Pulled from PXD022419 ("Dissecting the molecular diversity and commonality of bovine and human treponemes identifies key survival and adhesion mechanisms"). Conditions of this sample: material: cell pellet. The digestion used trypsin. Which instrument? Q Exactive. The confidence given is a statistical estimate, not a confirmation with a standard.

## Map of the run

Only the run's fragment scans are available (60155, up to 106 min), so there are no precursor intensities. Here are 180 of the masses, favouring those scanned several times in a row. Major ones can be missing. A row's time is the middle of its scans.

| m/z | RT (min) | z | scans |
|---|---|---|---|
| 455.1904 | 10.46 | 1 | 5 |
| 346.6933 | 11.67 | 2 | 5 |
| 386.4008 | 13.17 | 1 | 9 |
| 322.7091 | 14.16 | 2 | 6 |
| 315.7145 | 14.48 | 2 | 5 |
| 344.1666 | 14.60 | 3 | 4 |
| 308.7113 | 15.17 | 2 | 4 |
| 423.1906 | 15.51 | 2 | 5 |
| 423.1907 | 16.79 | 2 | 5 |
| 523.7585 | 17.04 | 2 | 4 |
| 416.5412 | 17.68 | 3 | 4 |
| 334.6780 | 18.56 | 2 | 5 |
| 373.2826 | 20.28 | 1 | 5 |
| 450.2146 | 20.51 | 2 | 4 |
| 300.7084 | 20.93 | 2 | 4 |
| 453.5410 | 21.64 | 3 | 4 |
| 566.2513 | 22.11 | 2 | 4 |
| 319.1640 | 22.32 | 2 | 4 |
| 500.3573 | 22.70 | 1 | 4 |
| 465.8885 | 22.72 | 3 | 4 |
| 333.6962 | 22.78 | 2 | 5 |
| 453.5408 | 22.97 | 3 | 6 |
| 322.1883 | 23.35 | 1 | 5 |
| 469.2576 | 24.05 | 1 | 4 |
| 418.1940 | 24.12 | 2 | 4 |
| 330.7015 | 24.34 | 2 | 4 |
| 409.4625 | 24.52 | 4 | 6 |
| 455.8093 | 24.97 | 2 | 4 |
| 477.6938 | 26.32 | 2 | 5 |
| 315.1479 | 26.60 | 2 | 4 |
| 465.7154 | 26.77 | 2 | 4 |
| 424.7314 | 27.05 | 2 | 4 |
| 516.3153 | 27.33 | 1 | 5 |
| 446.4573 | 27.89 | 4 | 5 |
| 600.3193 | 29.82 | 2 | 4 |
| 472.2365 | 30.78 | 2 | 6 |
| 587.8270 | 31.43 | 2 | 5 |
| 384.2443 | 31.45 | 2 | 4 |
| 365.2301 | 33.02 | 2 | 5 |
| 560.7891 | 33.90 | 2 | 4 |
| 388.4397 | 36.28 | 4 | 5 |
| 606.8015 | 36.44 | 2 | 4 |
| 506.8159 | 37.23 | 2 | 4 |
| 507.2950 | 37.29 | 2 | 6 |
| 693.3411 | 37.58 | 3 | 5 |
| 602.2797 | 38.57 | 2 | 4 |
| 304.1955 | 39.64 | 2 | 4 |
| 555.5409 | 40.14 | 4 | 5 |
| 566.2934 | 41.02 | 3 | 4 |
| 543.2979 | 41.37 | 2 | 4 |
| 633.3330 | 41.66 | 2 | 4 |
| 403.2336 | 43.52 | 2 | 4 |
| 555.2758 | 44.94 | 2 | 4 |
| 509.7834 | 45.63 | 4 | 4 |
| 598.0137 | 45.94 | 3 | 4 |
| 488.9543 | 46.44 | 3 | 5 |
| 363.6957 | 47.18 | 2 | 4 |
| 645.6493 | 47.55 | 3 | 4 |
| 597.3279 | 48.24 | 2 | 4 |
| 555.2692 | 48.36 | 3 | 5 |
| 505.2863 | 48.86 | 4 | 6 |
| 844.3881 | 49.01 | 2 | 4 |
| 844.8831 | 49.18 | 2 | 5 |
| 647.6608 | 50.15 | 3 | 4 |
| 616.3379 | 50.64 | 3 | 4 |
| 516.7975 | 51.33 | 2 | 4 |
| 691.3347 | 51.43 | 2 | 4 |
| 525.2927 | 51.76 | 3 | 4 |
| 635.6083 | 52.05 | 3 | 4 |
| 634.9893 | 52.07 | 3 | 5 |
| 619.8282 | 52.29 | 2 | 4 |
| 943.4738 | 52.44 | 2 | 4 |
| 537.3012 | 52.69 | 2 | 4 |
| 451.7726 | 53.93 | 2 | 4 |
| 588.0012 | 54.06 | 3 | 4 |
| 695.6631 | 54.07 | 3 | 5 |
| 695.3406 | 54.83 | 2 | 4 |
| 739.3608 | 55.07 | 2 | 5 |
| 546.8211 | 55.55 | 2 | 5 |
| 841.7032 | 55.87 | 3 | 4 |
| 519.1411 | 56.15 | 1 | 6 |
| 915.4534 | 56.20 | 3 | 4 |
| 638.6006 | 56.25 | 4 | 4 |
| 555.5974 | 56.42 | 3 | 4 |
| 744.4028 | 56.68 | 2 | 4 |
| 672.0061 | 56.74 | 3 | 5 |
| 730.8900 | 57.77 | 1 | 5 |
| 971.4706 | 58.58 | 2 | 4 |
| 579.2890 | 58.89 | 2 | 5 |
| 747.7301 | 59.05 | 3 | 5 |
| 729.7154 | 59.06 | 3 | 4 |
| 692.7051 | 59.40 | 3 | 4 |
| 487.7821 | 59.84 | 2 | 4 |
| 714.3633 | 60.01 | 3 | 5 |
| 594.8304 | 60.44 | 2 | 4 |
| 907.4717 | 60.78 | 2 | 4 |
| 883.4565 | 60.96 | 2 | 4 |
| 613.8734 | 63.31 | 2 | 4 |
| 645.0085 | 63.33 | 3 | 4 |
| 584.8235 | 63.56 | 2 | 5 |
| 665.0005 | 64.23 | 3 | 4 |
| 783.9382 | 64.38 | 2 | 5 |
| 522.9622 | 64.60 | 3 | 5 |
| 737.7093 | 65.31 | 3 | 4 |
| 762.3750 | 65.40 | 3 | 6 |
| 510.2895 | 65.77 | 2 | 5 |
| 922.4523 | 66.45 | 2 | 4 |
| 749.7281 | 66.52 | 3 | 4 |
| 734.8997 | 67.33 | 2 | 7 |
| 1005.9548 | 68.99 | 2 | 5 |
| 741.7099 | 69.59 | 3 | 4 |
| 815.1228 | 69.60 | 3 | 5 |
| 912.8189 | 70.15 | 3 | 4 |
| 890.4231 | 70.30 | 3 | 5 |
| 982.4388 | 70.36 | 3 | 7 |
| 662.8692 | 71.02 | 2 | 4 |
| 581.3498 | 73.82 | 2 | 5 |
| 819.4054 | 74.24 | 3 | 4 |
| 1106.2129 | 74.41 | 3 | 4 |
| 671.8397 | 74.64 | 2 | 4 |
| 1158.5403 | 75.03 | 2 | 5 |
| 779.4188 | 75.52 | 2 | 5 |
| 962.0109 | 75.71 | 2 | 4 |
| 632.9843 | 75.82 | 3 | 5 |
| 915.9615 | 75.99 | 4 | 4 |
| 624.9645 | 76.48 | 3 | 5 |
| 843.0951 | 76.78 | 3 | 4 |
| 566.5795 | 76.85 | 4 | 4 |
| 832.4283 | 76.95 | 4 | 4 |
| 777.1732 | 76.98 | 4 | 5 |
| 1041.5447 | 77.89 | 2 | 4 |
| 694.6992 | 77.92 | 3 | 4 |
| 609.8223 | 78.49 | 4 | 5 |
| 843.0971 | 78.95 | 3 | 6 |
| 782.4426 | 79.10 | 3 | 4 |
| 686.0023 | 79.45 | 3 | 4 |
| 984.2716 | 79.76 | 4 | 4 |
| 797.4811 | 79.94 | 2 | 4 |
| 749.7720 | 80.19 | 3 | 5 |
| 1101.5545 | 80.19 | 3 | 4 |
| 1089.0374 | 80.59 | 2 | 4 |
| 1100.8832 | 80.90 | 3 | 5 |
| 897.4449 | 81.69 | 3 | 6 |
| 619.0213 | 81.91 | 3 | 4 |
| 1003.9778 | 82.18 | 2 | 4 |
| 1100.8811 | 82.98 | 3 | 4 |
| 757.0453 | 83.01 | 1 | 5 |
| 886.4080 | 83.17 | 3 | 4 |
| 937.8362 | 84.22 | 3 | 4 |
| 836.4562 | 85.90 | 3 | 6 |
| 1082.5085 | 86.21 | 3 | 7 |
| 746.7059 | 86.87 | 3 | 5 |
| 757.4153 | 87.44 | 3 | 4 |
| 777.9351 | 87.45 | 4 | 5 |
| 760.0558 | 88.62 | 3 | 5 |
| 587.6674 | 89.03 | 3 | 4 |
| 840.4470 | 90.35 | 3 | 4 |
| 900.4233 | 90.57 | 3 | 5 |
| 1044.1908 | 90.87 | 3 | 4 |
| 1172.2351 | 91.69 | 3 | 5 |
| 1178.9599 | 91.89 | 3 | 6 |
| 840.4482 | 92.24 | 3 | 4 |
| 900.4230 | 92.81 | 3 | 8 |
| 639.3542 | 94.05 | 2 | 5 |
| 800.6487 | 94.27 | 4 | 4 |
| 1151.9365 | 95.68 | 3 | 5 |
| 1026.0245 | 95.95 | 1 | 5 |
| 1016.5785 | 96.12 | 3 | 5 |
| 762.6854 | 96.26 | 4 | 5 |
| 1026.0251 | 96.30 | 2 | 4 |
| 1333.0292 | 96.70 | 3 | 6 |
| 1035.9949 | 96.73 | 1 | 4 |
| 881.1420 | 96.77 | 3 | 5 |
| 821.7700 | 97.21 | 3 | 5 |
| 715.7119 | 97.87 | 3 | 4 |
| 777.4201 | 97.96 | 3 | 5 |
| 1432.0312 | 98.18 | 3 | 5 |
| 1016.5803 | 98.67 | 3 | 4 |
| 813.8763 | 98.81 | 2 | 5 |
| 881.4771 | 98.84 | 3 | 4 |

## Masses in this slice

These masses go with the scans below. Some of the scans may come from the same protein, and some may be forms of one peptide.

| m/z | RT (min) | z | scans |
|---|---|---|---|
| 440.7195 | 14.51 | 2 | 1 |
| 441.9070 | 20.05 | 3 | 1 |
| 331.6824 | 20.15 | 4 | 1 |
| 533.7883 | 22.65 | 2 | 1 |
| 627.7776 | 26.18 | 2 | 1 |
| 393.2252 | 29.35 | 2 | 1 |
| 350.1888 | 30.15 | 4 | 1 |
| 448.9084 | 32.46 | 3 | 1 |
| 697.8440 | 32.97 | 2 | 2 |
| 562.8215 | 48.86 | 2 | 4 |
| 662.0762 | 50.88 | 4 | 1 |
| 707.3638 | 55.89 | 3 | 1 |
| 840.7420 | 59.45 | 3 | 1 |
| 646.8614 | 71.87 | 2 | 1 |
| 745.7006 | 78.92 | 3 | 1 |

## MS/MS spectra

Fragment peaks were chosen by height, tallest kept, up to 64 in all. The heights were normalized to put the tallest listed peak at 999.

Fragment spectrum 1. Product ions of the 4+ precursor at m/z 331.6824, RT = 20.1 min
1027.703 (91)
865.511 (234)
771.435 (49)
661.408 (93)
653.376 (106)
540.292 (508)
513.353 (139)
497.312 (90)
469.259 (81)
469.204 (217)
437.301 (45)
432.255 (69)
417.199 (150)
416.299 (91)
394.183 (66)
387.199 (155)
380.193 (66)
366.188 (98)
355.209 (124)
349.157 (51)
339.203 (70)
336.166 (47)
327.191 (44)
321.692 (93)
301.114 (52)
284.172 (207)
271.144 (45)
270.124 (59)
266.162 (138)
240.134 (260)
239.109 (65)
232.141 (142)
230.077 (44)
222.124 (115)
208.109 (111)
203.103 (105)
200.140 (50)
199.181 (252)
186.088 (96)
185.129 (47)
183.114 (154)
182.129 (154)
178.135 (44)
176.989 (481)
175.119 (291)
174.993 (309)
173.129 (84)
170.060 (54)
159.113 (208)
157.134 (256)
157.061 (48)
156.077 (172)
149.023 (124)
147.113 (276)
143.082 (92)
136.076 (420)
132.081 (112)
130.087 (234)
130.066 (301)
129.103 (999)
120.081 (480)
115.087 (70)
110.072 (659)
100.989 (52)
Identified fragments:
110.072,imm. H
129.103,y1-H2O
130.087,y1-NH3
147.113,y1
240.134,b2-H2O
266.162,y2-H2O
284.172,y2
301.114,NDA internal
327.191,y6(2+)
355.209,y3
394.183,ANAH internal
469.204,b4-H2O
469.259,y4
540.292,y5
653.376,y6
Proposed peptide: EKNDALLANAHK (confidence 99%)
From: DUF541 domain-containing protein (FUT82_06390, A0AAE6ISZ7, Treponema phagedenis)

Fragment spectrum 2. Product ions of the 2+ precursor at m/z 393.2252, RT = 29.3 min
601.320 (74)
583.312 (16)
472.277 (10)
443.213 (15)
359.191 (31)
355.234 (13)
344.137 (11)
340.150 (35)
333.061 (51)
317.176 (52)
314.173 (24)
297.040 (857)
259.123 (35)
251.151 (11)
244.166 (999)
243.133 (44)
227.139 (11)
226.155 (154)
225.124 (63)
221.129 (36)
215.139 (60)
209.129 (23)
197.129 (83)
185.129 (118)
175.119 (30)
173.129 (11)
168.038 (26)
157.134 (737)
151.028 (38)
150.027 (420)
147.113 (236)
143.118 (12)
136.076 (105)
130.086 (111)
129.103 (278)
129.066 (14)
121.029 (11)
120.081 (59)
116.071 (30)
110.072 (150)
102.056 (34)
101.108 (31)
Identified fragments:
101.108,imm. K
102.056,imm. E
129.103,y1-H2O
130.086,y1-NH3
147.113,y1
157.134,a2
185.129,b2
215.139,IE-CO internal
225.124,IE-H2O internal
226.155,y2-H2O
227.139,y2-NH3
243.133,IE internal
244.166,y2
314.173,b3
359.191,y3
472.277,y4
583.312,y5-H2O
601.320,y5
Proposed peptide: AIEIDPK (confidence 90%); ALELDPK (confidence 10%)
The I/L forms fit the peaks equally well.
From: Tetratricopeptide repeat protein (FUT82_06530, A0A0B7GV15, Treponema phagedenis)

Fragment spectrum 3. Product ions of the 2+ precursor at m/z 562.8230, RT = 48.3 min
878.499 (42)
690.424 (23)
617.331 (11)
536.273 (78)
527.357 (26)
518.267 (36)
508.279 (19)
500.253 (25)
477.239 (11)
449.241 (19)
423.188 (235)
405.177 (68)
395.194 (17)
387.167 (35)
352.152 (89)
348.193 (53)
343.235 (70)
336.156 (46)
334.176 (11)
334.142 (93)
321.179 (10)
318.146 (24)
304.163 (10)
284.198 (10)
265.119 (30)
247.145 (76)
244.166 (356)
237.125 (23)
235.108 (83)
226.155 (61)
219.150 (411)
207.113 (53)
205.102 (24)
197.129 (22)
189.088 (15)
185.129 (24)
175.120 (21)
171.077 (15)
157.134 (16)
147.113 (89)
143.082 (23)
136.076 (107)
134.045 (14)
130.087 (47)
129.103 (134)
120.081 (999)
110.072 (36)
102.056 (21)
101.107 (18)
Identified fragments:
101.107,imm. K
120.081,imm. F
129.103,y1-H2O
130.087,y1-NH3
136.076,imm. Y
147.113,y1
157.134,AI-CO internal
171.077,ST-H2O internal
185.129,AI internal
189.088,ST internal
197.129,VP internal
207.113,FS-CO internal
219.150,a2
226.155,y2-H2O
235.108,FS internal
237.125,TY-CO internal
244.166,y2
247.145,b2
265.119,TY internal
284.198,AIV internal
318.146,FST-H2O internal
334.142,STY-H2O internal
334.176,b3
336.156,FST internal
343.235,y3
348.193,YAI internal
352.152,STY internal
423.188,STYA internal
449.241,TYAI internal
527.357,y5
690.424,y6
878.499,y8
Proposed peptide: VFSTYAIVPK (confidence 99%)
From: DUF541 domain-containing protein (FUT82_06390, A0AAE6ISZ7, Treponema phagedenis)

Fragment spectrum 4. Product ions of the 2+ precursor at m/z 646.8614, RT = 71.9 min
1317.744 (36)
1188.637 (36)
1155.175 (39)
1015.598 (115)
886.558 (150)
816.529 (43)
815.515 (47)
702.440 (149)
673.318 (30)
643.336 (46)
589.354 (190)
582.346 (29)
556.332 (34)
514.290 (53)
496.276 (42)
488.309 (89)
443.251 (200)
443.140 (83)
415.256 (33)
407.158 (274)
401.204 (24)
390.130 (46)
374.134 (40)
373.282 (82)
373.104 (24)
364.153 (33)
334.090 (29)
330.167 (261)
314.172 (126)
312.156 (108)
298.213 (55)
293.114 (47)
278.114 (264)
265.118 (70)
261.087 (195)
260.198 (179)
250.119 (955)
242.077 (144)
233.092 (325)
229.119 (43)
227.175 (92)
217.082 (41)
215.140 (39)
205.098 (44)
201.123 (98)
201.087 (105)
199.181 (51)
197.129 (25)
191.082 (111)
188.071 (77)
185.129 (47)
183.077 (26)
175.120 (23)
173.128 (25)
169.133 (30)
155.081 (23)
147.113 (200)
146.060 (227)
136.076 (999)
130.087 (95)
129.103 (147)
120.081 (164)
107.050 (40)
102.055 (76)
Identified fragments:
102.055,imm. E
129.103,y1-H2O
130.087,y1-NH3
136.076,imm. Y
147.113,y1
183.077,EA-H2O internal
185.129,AL internal
197.129,LT-H2O internal
199.181,LL-CO internal
201.087,EA internal
201.123,DI-CO internal
215.140,LT internal
217.082,TD internal
227.175,LL internal
229.119,DI internal
250.119,a2
260.198,y2
261.087,b2-NH3
265.118,YE-CO internal
278.114,b2
293.114,YE internal
298.213,ALL internal
312.156,LTD-H2O internal
314.172,EAL internal
330.167,LTD internal
364.153,YEA internal
373.282,y3
390.130,b3-NH3
407.158,b3
443.251,LLTD internal
488.309,y4
589.354,y5
702.440,y6
886.558,y8
1015.598,y9
Proposed peptide: NYEALLTDILK (confidence 99%)
From: DUF541 domain-containing protein (FUT82_06390, A0AAE6ISZ7, Treponema phagedenis)

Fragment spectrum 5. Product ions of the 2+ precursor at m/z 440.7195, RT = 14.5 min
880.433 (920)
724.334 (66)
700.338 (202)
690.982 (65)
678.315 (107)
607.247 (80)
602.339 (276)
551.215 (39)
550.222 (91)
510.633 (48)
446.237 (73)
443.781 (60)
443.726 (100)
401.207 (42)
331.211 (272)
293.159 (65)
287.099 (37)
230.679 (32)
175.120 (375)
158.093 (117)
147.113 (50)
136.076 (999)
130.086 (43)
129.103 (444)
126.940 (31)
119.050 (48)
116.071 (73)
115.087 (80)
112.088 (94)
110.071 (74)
Identified fragments:
112.088,imm. R-NH3
136.076,imm. Y
158.093,y1-NH3
175.120,y1
293.159,y5-NH3(2+)
331.211,y3
446.237,y4
550.222,b4
602.339,y5
607.247,b5
700.338,y6-NH3
880.433,parent
Proposed peptide: YDRDGVR (confidence 99%)
From: DUF541 domain-containing protein (FUT82_06390, A0AAE6ISZ7, Treponema phagedenis)

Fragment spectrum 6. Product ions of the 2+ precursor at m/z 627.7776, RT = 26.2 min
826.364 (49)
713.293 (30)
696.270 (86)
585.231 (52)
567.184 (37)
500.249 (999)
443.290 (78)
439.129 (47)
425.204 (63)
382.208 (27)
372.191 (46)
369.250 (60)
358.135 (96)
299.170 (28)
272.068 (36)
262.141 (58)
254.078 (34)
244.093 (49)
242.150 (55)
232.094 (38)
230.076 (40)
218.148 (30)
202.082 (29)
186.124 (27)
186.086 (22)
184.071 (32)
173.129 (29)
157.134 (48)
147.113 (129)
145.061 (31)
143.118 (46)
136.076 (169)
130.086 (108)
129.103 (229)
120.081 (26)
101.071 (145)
Identified fragments:
101.071,imm. Q
129.103,y1-H2O
130.086,y1-NH3
136.076,imm. Y
147.113,y1
202.082,a2
230.076,b2
262.141,y2
358.135,b3
425.204,y3
439.129,C[Carbamidomethyl]YD internal
567.184,QC[Carbamidomethyl]YD internal
585.231,y4
696.270,y5-NH3
713.293,y5
826.364,y6
Proposed peptide: NDQAIQC[Carbamidomethyl]YDK (confidence 99%)
From: Tetratricopeptide repeat protein (FUT82_06530, A0A0B7GV15, Treponema phagedenis)

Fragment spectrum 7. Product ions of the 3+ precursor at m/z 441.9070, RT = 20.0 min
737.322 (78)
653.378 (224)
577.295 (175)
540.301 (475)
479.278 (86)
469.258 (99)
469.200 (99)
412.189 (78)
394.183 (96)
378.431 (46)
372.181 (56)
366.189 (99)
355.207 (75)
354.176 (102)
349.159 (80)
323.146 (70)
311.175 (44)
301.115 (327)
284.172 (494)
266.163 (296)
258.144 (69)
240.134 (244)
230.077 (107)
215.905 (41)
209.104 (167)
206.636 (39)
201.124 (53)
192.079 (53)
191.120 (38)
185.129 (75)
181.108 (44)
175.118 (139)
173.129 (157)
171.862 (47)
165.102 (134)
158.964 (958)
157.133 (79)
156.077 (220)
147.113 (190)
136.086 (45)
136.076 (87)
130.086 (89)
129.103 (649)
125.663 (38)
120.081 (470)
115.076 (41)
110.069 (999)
Same neutral mass as scan 1, at another charge and at about the same time. The peaks in common include scan 1's y1, y2, y3, y4 and y6.
Identified fragments:
110.069,imm. H
129.103,y1-H2O
130.086,y1-NH3
147.113,y1
240.134,b2-H2O
258.144,b2
266.163,y2-H2O
284.172,y2
301.115,NDA internal
323.146,NAH internal
354.176,b3-H2O
355.207,y3
372.181,b3
394.183,ANAH internal
469.200,b4-H2O
469.258,y4
653.378,y6
Proposed peptide: EKNDALLANAHK (confidence 99%)
From: DUF541 domain-containing protein (FUT82_06390, A0AAE6ISZ7, Treponema phagedenis)

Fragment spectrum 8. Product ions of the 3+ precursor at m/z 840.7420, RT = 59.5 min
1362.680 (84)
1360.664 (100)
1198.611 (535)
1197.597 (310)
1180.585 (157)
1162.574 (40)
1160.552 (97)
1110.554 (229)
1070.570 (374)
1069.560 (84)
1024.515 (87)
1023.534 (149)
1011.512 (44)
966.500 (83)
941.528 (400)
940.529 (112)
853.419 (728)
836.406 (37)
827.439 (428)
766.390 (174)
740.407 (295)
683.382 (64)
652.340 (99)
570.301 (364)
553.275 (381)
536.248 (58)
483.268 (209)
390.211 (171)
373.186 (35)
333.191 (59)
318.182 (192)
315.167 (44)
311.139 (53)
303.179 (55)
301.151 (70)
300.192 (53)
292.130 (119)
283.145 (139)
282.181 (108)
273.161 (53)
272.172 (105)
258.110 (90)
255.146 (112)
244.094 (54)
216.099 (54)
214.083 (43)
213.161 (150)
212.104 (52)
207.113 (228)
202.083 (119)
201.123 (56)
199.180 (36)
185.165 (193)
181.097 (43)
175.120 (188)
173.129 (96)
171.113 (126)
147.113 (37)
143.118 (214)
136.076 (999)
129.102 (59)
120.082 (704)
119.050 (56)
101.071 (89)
Identified fragments:
101.071,imm. Q
136.076,imm. Y
143.118,GI-CO internal
171.113,GI internal
173.129,LS-CO internal
175.120,y1
185.165,a2
201.123,LS internal
202.083,SN internal
213.161,b2
216.099,SQ internal
244.094,NE internal
282.181,b3-H2O
300.192,b3
301.151,SNV internal
303.179,y2
315.167,SIN internal
373.186,y3-NH3
390.211,y3
536.248,y4-NH3
553.275,y4
652.340,y5
766.390,y6
836.406,y7-NH3
853.419,y7
966.500,y8
1011.512,b10-H2O
1023.534,y9
1110.554,y10
1160.552,b11
1197.597,y11
1360.664,y12
Proposed peptide: VLSINETASNMYSSGISNVYSQR (confidence 99%)
From: DUF541 domain-containing protein (FUT82_06390, A0AAE6ISZ7, Treponema phagedenis)

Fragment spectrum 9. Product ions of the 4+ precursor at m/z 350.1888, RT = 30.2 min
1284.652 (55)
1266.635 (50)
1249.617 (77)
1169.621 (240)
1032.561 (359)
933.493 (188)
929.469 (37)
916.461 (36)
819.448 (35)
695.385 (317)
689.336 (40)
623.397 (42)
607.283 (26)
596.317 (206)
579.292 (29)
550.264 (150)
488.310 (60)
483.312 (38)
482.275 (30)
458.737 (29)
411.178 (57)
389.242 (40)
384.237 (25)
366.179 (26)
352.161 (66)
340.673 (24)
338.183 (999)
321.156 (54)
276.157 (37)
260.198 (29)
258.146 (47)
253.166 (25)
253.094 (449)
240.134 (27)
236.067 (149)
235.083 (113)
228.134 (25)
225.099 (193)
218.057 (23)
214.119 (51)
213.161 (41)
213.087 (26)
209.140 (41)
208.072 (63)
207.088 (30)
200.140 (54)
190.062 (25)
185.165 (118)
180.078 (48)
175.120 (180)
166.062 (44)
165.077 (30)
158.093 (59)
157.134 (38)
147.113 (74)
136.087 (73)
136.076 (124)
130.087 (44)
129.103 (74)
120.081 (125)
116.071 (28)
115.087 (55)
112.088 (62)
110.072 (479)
Identified fragments:
110.072,imm. H
112.088,imm. R-NH3
136.076,imm. Y
158.093,y1-NH3
175.120,y1
200.140,NI-CO internal
213.087,PD internal
214.119,VN internal
225.099,DH-CO internal
228.134,NI internal
253.094,DH internal
321.156,y2-NH3
338.183,y2
352.161,DHV internal
366.179,b3
384.237,NIR internal
458.737,y7-NH3(2+)
482.275,IRPD internal
550.264,y4
579.292,b5
689.336,y5-NH3
819.448,y6
916.461,y7-NH3
933.493,y7
1032.561,y8
1169.621,y9
1266.635,y10-H2O
1284.652,y10
Proposed peptide: LDHVNIRPDYR (confidence 99%)
From: DUF541 domain-containing protein (FUT82_06390, A0AAE6ISZ7, Treponema phagedenis)

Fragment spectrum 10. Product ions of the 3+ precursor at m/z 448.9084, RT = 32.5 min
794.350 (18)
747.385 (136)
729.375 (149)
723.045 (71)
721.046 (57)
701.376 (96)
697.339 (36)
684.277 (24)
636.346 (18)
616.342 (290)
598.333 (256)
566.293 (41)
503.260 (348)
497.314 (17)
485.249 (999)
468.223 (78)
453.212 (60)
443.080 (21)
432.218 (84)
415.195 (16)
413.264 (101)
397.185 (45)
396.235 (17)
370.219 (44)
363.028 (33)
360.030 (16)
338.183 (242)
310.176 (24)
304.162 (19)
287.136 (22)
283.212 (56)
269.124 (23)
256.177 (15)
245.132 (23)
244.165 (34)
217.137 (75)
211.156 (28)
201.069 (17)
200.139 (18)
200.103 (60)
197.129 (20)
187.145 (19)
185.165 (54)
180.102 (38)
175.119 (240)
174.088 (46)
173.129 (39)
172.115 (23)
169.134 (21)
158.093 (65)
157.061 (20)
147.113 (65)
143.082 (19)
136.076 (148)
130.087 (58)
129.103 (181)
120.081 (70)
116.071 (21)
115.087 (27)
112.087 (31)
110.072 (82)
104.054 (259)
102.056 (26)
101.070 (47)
Identified fragments:
101.070,imm. Q
102.056,imm. E
104.054,imm. M
112.087,imm. R-NH3
158.093,y1-NH3
175.119,y1
200.103,AQ internal
217.137,IM-CO internal
245.132,IM internal
256.177,b2
287.136,y2-NH3
304.162,y2
370.219,b3
415.195,y3-NH3
432.218,y3
468.223,b4-NH3
485.249,b4
503.260,y4
598.333,b5
616.342,y5
701.376,a6
729.375,b6
747.385,y6
Proposed peptide: RVNDIMIAQER (confidence 99%)
From: Tetratricopeptide repeat protein (FUT82_06530, A0A0B7GV15, Treponema phagedenis)

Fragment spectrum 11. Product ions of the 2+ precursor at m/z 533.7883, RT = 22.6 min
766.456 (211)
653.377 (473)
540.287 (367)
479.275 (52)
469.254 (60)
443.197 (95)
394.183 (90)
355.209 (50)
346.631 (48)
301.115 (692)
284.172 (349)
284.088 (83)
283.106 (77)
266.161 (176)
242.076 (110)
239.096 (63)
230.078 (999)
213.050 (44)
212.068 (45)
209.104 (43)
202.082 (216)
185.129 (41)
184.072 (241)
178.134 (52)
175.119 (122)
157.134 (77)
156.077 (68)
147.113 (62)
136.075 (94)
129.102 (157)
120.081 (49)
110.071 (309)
Relative to scan 7, the neutral mass is about 257.14 Da lighter. Recurring here: that scan's y1, y2, y3, y4 and y6.
Identified fragments:
110.071,imm. H
129.102,y1-H2O
147.113,y1
157.134,AL-CO internal
185.129,AL internal
202.082,a2
209.104,AH internal
212.068,b2-H2O
213.050,b2-NH3
230.078,b2
266.161,y2-H2O
283.106,b3-H2O
284.088,b3-NH3
284.172,y2
301.115,b3
355.209,y3
394.183,ANAH internal
469.254,y4
540.287,y5
653.377,y6
766.456,y7
Proposed peptide: NDALLANAHK (confidence 99%)
From: DUF541 domain-containing protein (FUT82_06390, A0AAE6ISZ7, Treponema phagedenis)

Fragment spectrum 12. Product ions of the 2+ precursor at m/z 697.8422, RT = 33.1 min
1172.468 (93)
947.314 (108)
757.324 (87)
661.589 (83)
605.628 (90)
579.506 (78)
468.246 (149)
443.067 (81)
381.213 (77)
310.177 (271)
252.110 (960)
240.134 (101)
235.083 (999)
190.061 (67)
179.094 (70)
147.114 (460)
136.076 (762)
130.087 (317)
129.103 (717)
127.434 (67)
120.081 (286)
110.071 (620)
Identified fragments:
110.071,imm. H
129.103,y1-H2O
130.087,y1-NH3
136.076,imm. Y
147.114,y1
235.083,b2-NH3
252.110,b2
310.177,y2
381.213,y3
468.246,y4
757.324,b6
Proposed peptide: NHYNDLAVSAYK (confidence 99%)
From: Tetratricopeptide repeat protein (FUT82_06530, A0A0B7GV15, Treponema phagedenis)

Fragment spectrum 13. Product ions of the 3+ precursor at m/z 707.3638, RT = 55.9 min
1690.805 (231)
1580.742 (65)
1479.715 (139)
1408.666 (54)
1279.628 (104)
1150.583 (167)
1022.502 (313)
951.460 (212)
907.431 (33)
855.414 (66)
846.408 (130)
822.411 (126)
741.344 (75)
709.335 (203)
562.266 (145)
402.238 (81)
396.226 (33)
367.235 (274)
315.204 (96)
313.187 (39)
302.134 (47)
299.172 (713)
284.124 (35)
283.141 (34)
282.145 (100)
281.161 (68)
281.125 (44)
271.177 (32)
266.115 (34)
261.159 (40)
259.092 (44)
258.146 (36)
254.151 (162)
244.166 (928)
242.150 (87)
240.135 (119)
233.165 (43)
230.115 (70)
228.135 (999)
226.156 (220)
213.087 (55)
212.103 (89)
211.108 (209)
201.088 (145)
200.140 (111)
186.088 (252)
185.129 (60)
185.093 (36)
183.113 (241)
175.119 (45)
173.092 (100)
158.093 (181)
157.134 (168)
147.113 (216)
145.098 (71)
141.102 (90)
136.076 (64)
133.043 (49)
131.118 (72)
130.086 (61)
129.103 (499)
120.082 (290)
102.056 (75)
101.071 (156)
Identified fragments:
101.071,imm. Q
102.056,imm. E
120.082,imm. F
129.103,y1-H2O
130.086,y1-NH3
133.043,imm. C(cam)
145.098,TA-CO internal
147.113,y1
157.134,AI-CO internal
158.093,NA-CO internal
173.092,TA internal
185.129,AI internal
186.088,NA internal
200.140,a2
201.088,AE internal
211.108,b2-NH3
212.103,QT-H2O internal
226.156,y2-H2O
228.135,b2
230.115,QT internal
233.165,LF-CO internal
240.135,EK-H2O internal
242.150,IQ internal
244.166,y2
258.146,EK internal
259.092,EE internal
261.159,LF internal
271.177,a3
281.161,b3-H2O
282.145,b3-NH3
284.124,TAE-H2O internal
299.172,b3
302.134,TAE internal
313.187,AIQ internal
315.204,y3
402.238,y4
562.266,y5
709.335,y6
822.411,y7
846.408,y15-NH3(2+)
951.460,y8
1022.502,y9
1150.583,y10
1279.628,y11
1408.666,y12
1479.715,y13
1580.742,y14
1690.805,y15-H2O
Proposed peptide: INAIQTAEEKAELFC[Carbamidomethyl]SAPK (confidence 99%)
From: DUF541 domain-containing protein (FUT82_06390, A0AAE6ISZ7, Treponema phagedenis)

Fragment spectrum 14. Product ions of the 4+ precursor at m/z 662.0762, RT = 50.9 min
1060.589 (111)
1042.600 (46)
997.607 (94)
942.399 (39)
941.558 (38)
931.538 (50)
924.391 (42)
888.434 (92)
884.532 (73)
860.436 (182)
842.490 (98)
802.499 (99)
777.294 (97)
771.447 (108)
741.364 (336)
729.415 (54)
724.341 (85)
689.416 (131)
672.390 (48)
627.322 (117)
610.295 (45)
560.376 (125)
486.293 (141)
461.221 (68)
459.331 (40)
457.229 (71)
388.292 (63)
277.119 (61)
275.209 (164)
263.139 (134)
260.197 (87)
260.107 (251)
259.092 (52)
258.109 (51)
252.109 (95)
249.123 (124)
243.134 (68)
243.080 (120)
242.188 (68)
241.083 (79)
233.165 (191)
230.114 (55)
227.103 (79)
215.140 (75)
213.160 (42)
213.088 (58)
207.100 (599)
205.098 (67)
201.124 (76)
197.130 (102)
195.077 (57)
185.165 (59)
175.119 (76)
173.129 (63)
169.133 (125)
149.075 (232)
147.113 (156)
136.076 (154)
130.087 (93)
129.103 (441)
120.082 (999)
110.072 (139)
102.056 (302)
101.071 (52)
Identified fragments:
101.071,imm. Q
102.056,imm. E
110.072,imm. H
120.082,imm. F
129.103,y1-H2O
130.087,y1-NH3
147.113,y1
243.080,b2-NH3
260.107,b2
275.209,y2
388.292,y3
459.331,y4
560.376,y5
672.390,y6-NH3
689.416,y6
802.499,y7
931.538,y8
1060.589,y9
Proposed peptide: MQEFEEGVHNPTSVEELETAIKK (confidence 90%)
From: Tetratricopeptide repeat protein (FUT82_06530, A0A0B7GV15, Treponema phagedenis)

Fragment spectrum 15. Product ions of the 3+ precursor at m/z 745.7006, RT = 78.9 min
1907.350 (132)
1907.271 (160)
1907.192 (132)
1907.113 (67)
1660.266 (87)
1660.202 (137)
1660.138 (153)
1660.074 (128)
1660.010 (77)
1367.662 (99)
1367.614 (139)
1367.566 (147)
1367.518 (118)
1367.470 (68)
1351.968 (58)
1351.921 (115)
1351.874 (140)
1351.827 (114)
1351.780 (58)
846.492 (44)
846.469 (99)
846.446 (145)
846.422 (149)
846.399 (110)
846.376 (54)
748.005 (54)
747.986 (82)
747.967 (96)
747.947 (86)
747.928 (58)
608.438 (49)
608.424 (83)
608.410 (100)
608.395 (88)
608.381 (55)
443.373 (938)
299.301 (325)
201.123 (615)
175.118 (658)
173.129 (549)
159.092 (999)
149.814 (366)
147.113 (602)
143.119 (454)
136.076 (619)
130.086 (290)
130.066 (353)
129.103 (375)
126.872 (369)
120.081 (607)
Identified fragments: none
Proposed peptide: unassigned

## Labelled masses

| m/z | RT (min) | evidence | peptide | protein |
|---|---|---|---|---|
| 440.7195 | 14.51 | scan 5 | YDRDGVR | DUF541 domain-containing protein (A0AAE6ISZ7) |
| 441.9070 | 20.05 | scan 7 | EKNDALLANAHK | DUF541 domain-containing protein (A0AAE6ISZ7) |
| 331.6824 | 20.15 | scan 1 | EKNDALLANAHK | DUF541 domain-containing protein (A0AAE6ISZ7) |
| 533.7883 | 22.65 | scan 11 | NDALLANAHK | DUF541 domain-containing protein (A0AAE6ISZ7) |
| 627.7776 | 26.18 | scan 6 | NDQAIQC[Carbamidomethyl]YDK | Tetratricopeptide repeat protein (A0A0B7GV15) |
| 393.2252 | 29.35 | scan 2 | AIEIDPK | Tetratricopeptide repeat protein (A0A0B7GV15) |
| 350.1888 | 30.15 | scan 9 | LDHVNIRPDYR | DUF541 domain-containing protein (A0AAE6ISZ7) |
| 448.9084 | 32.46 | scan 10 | RVNDIMIAQER | Tetratricopeptide repeat protein (A0A0B7GV15) |
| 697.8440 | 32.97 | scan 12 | NHYNDLAVSAYK | Tetratricopeptide repeat protein (A0A0B7GV15) |
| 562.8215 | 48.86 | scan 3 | VFSTYAIVPK | DUF541 domain-containing protein (A0AAE6ISZ7) |
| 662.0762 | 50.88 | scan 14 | MQEFEEGVHNPTSVEELETAIKK | Tetratricopeptide repeat protein (A0A0B7GV15) |
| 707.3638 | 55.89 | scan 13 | INAIQTAEEKAELFC[Carbamidomethyl]SAPK | DUF541 domain-containing protein (A0AAE6ISZ7) |
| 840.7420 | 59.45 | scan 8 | VLSINETASNMYSSGISNVYSQR | DUF541 domain-containing protein (A0AAE6ISZ7) |
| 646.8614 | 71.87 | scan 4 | NYEALLTDILK | DUF541 domain-containing protein (A0AAE6ISZ7) |
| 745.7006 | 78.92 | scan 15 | unknown | - |

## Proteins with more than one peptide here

- Scans 1, 3, 4, 5, 7, 8, 9, 11 and 13: 8 peptides of DUF541 domain-containing protein (FUT82_06390, A0AAE6ISZ7, Treponema phagedenis). These scans cover residues 79-100, 104-121, 141-151, 176-194 and 205-227 of its 263 residues.
- Scans 2, 6, 10, 12 and 14: 5 peptides of Tetratricopeptide repeat protein (FUT82_06530, A0A0B7GV15, Treponema phagedenis). These scans cover residues 30-52, 56-66, 132-143, 145-151 and 204-213 of its 239 residues.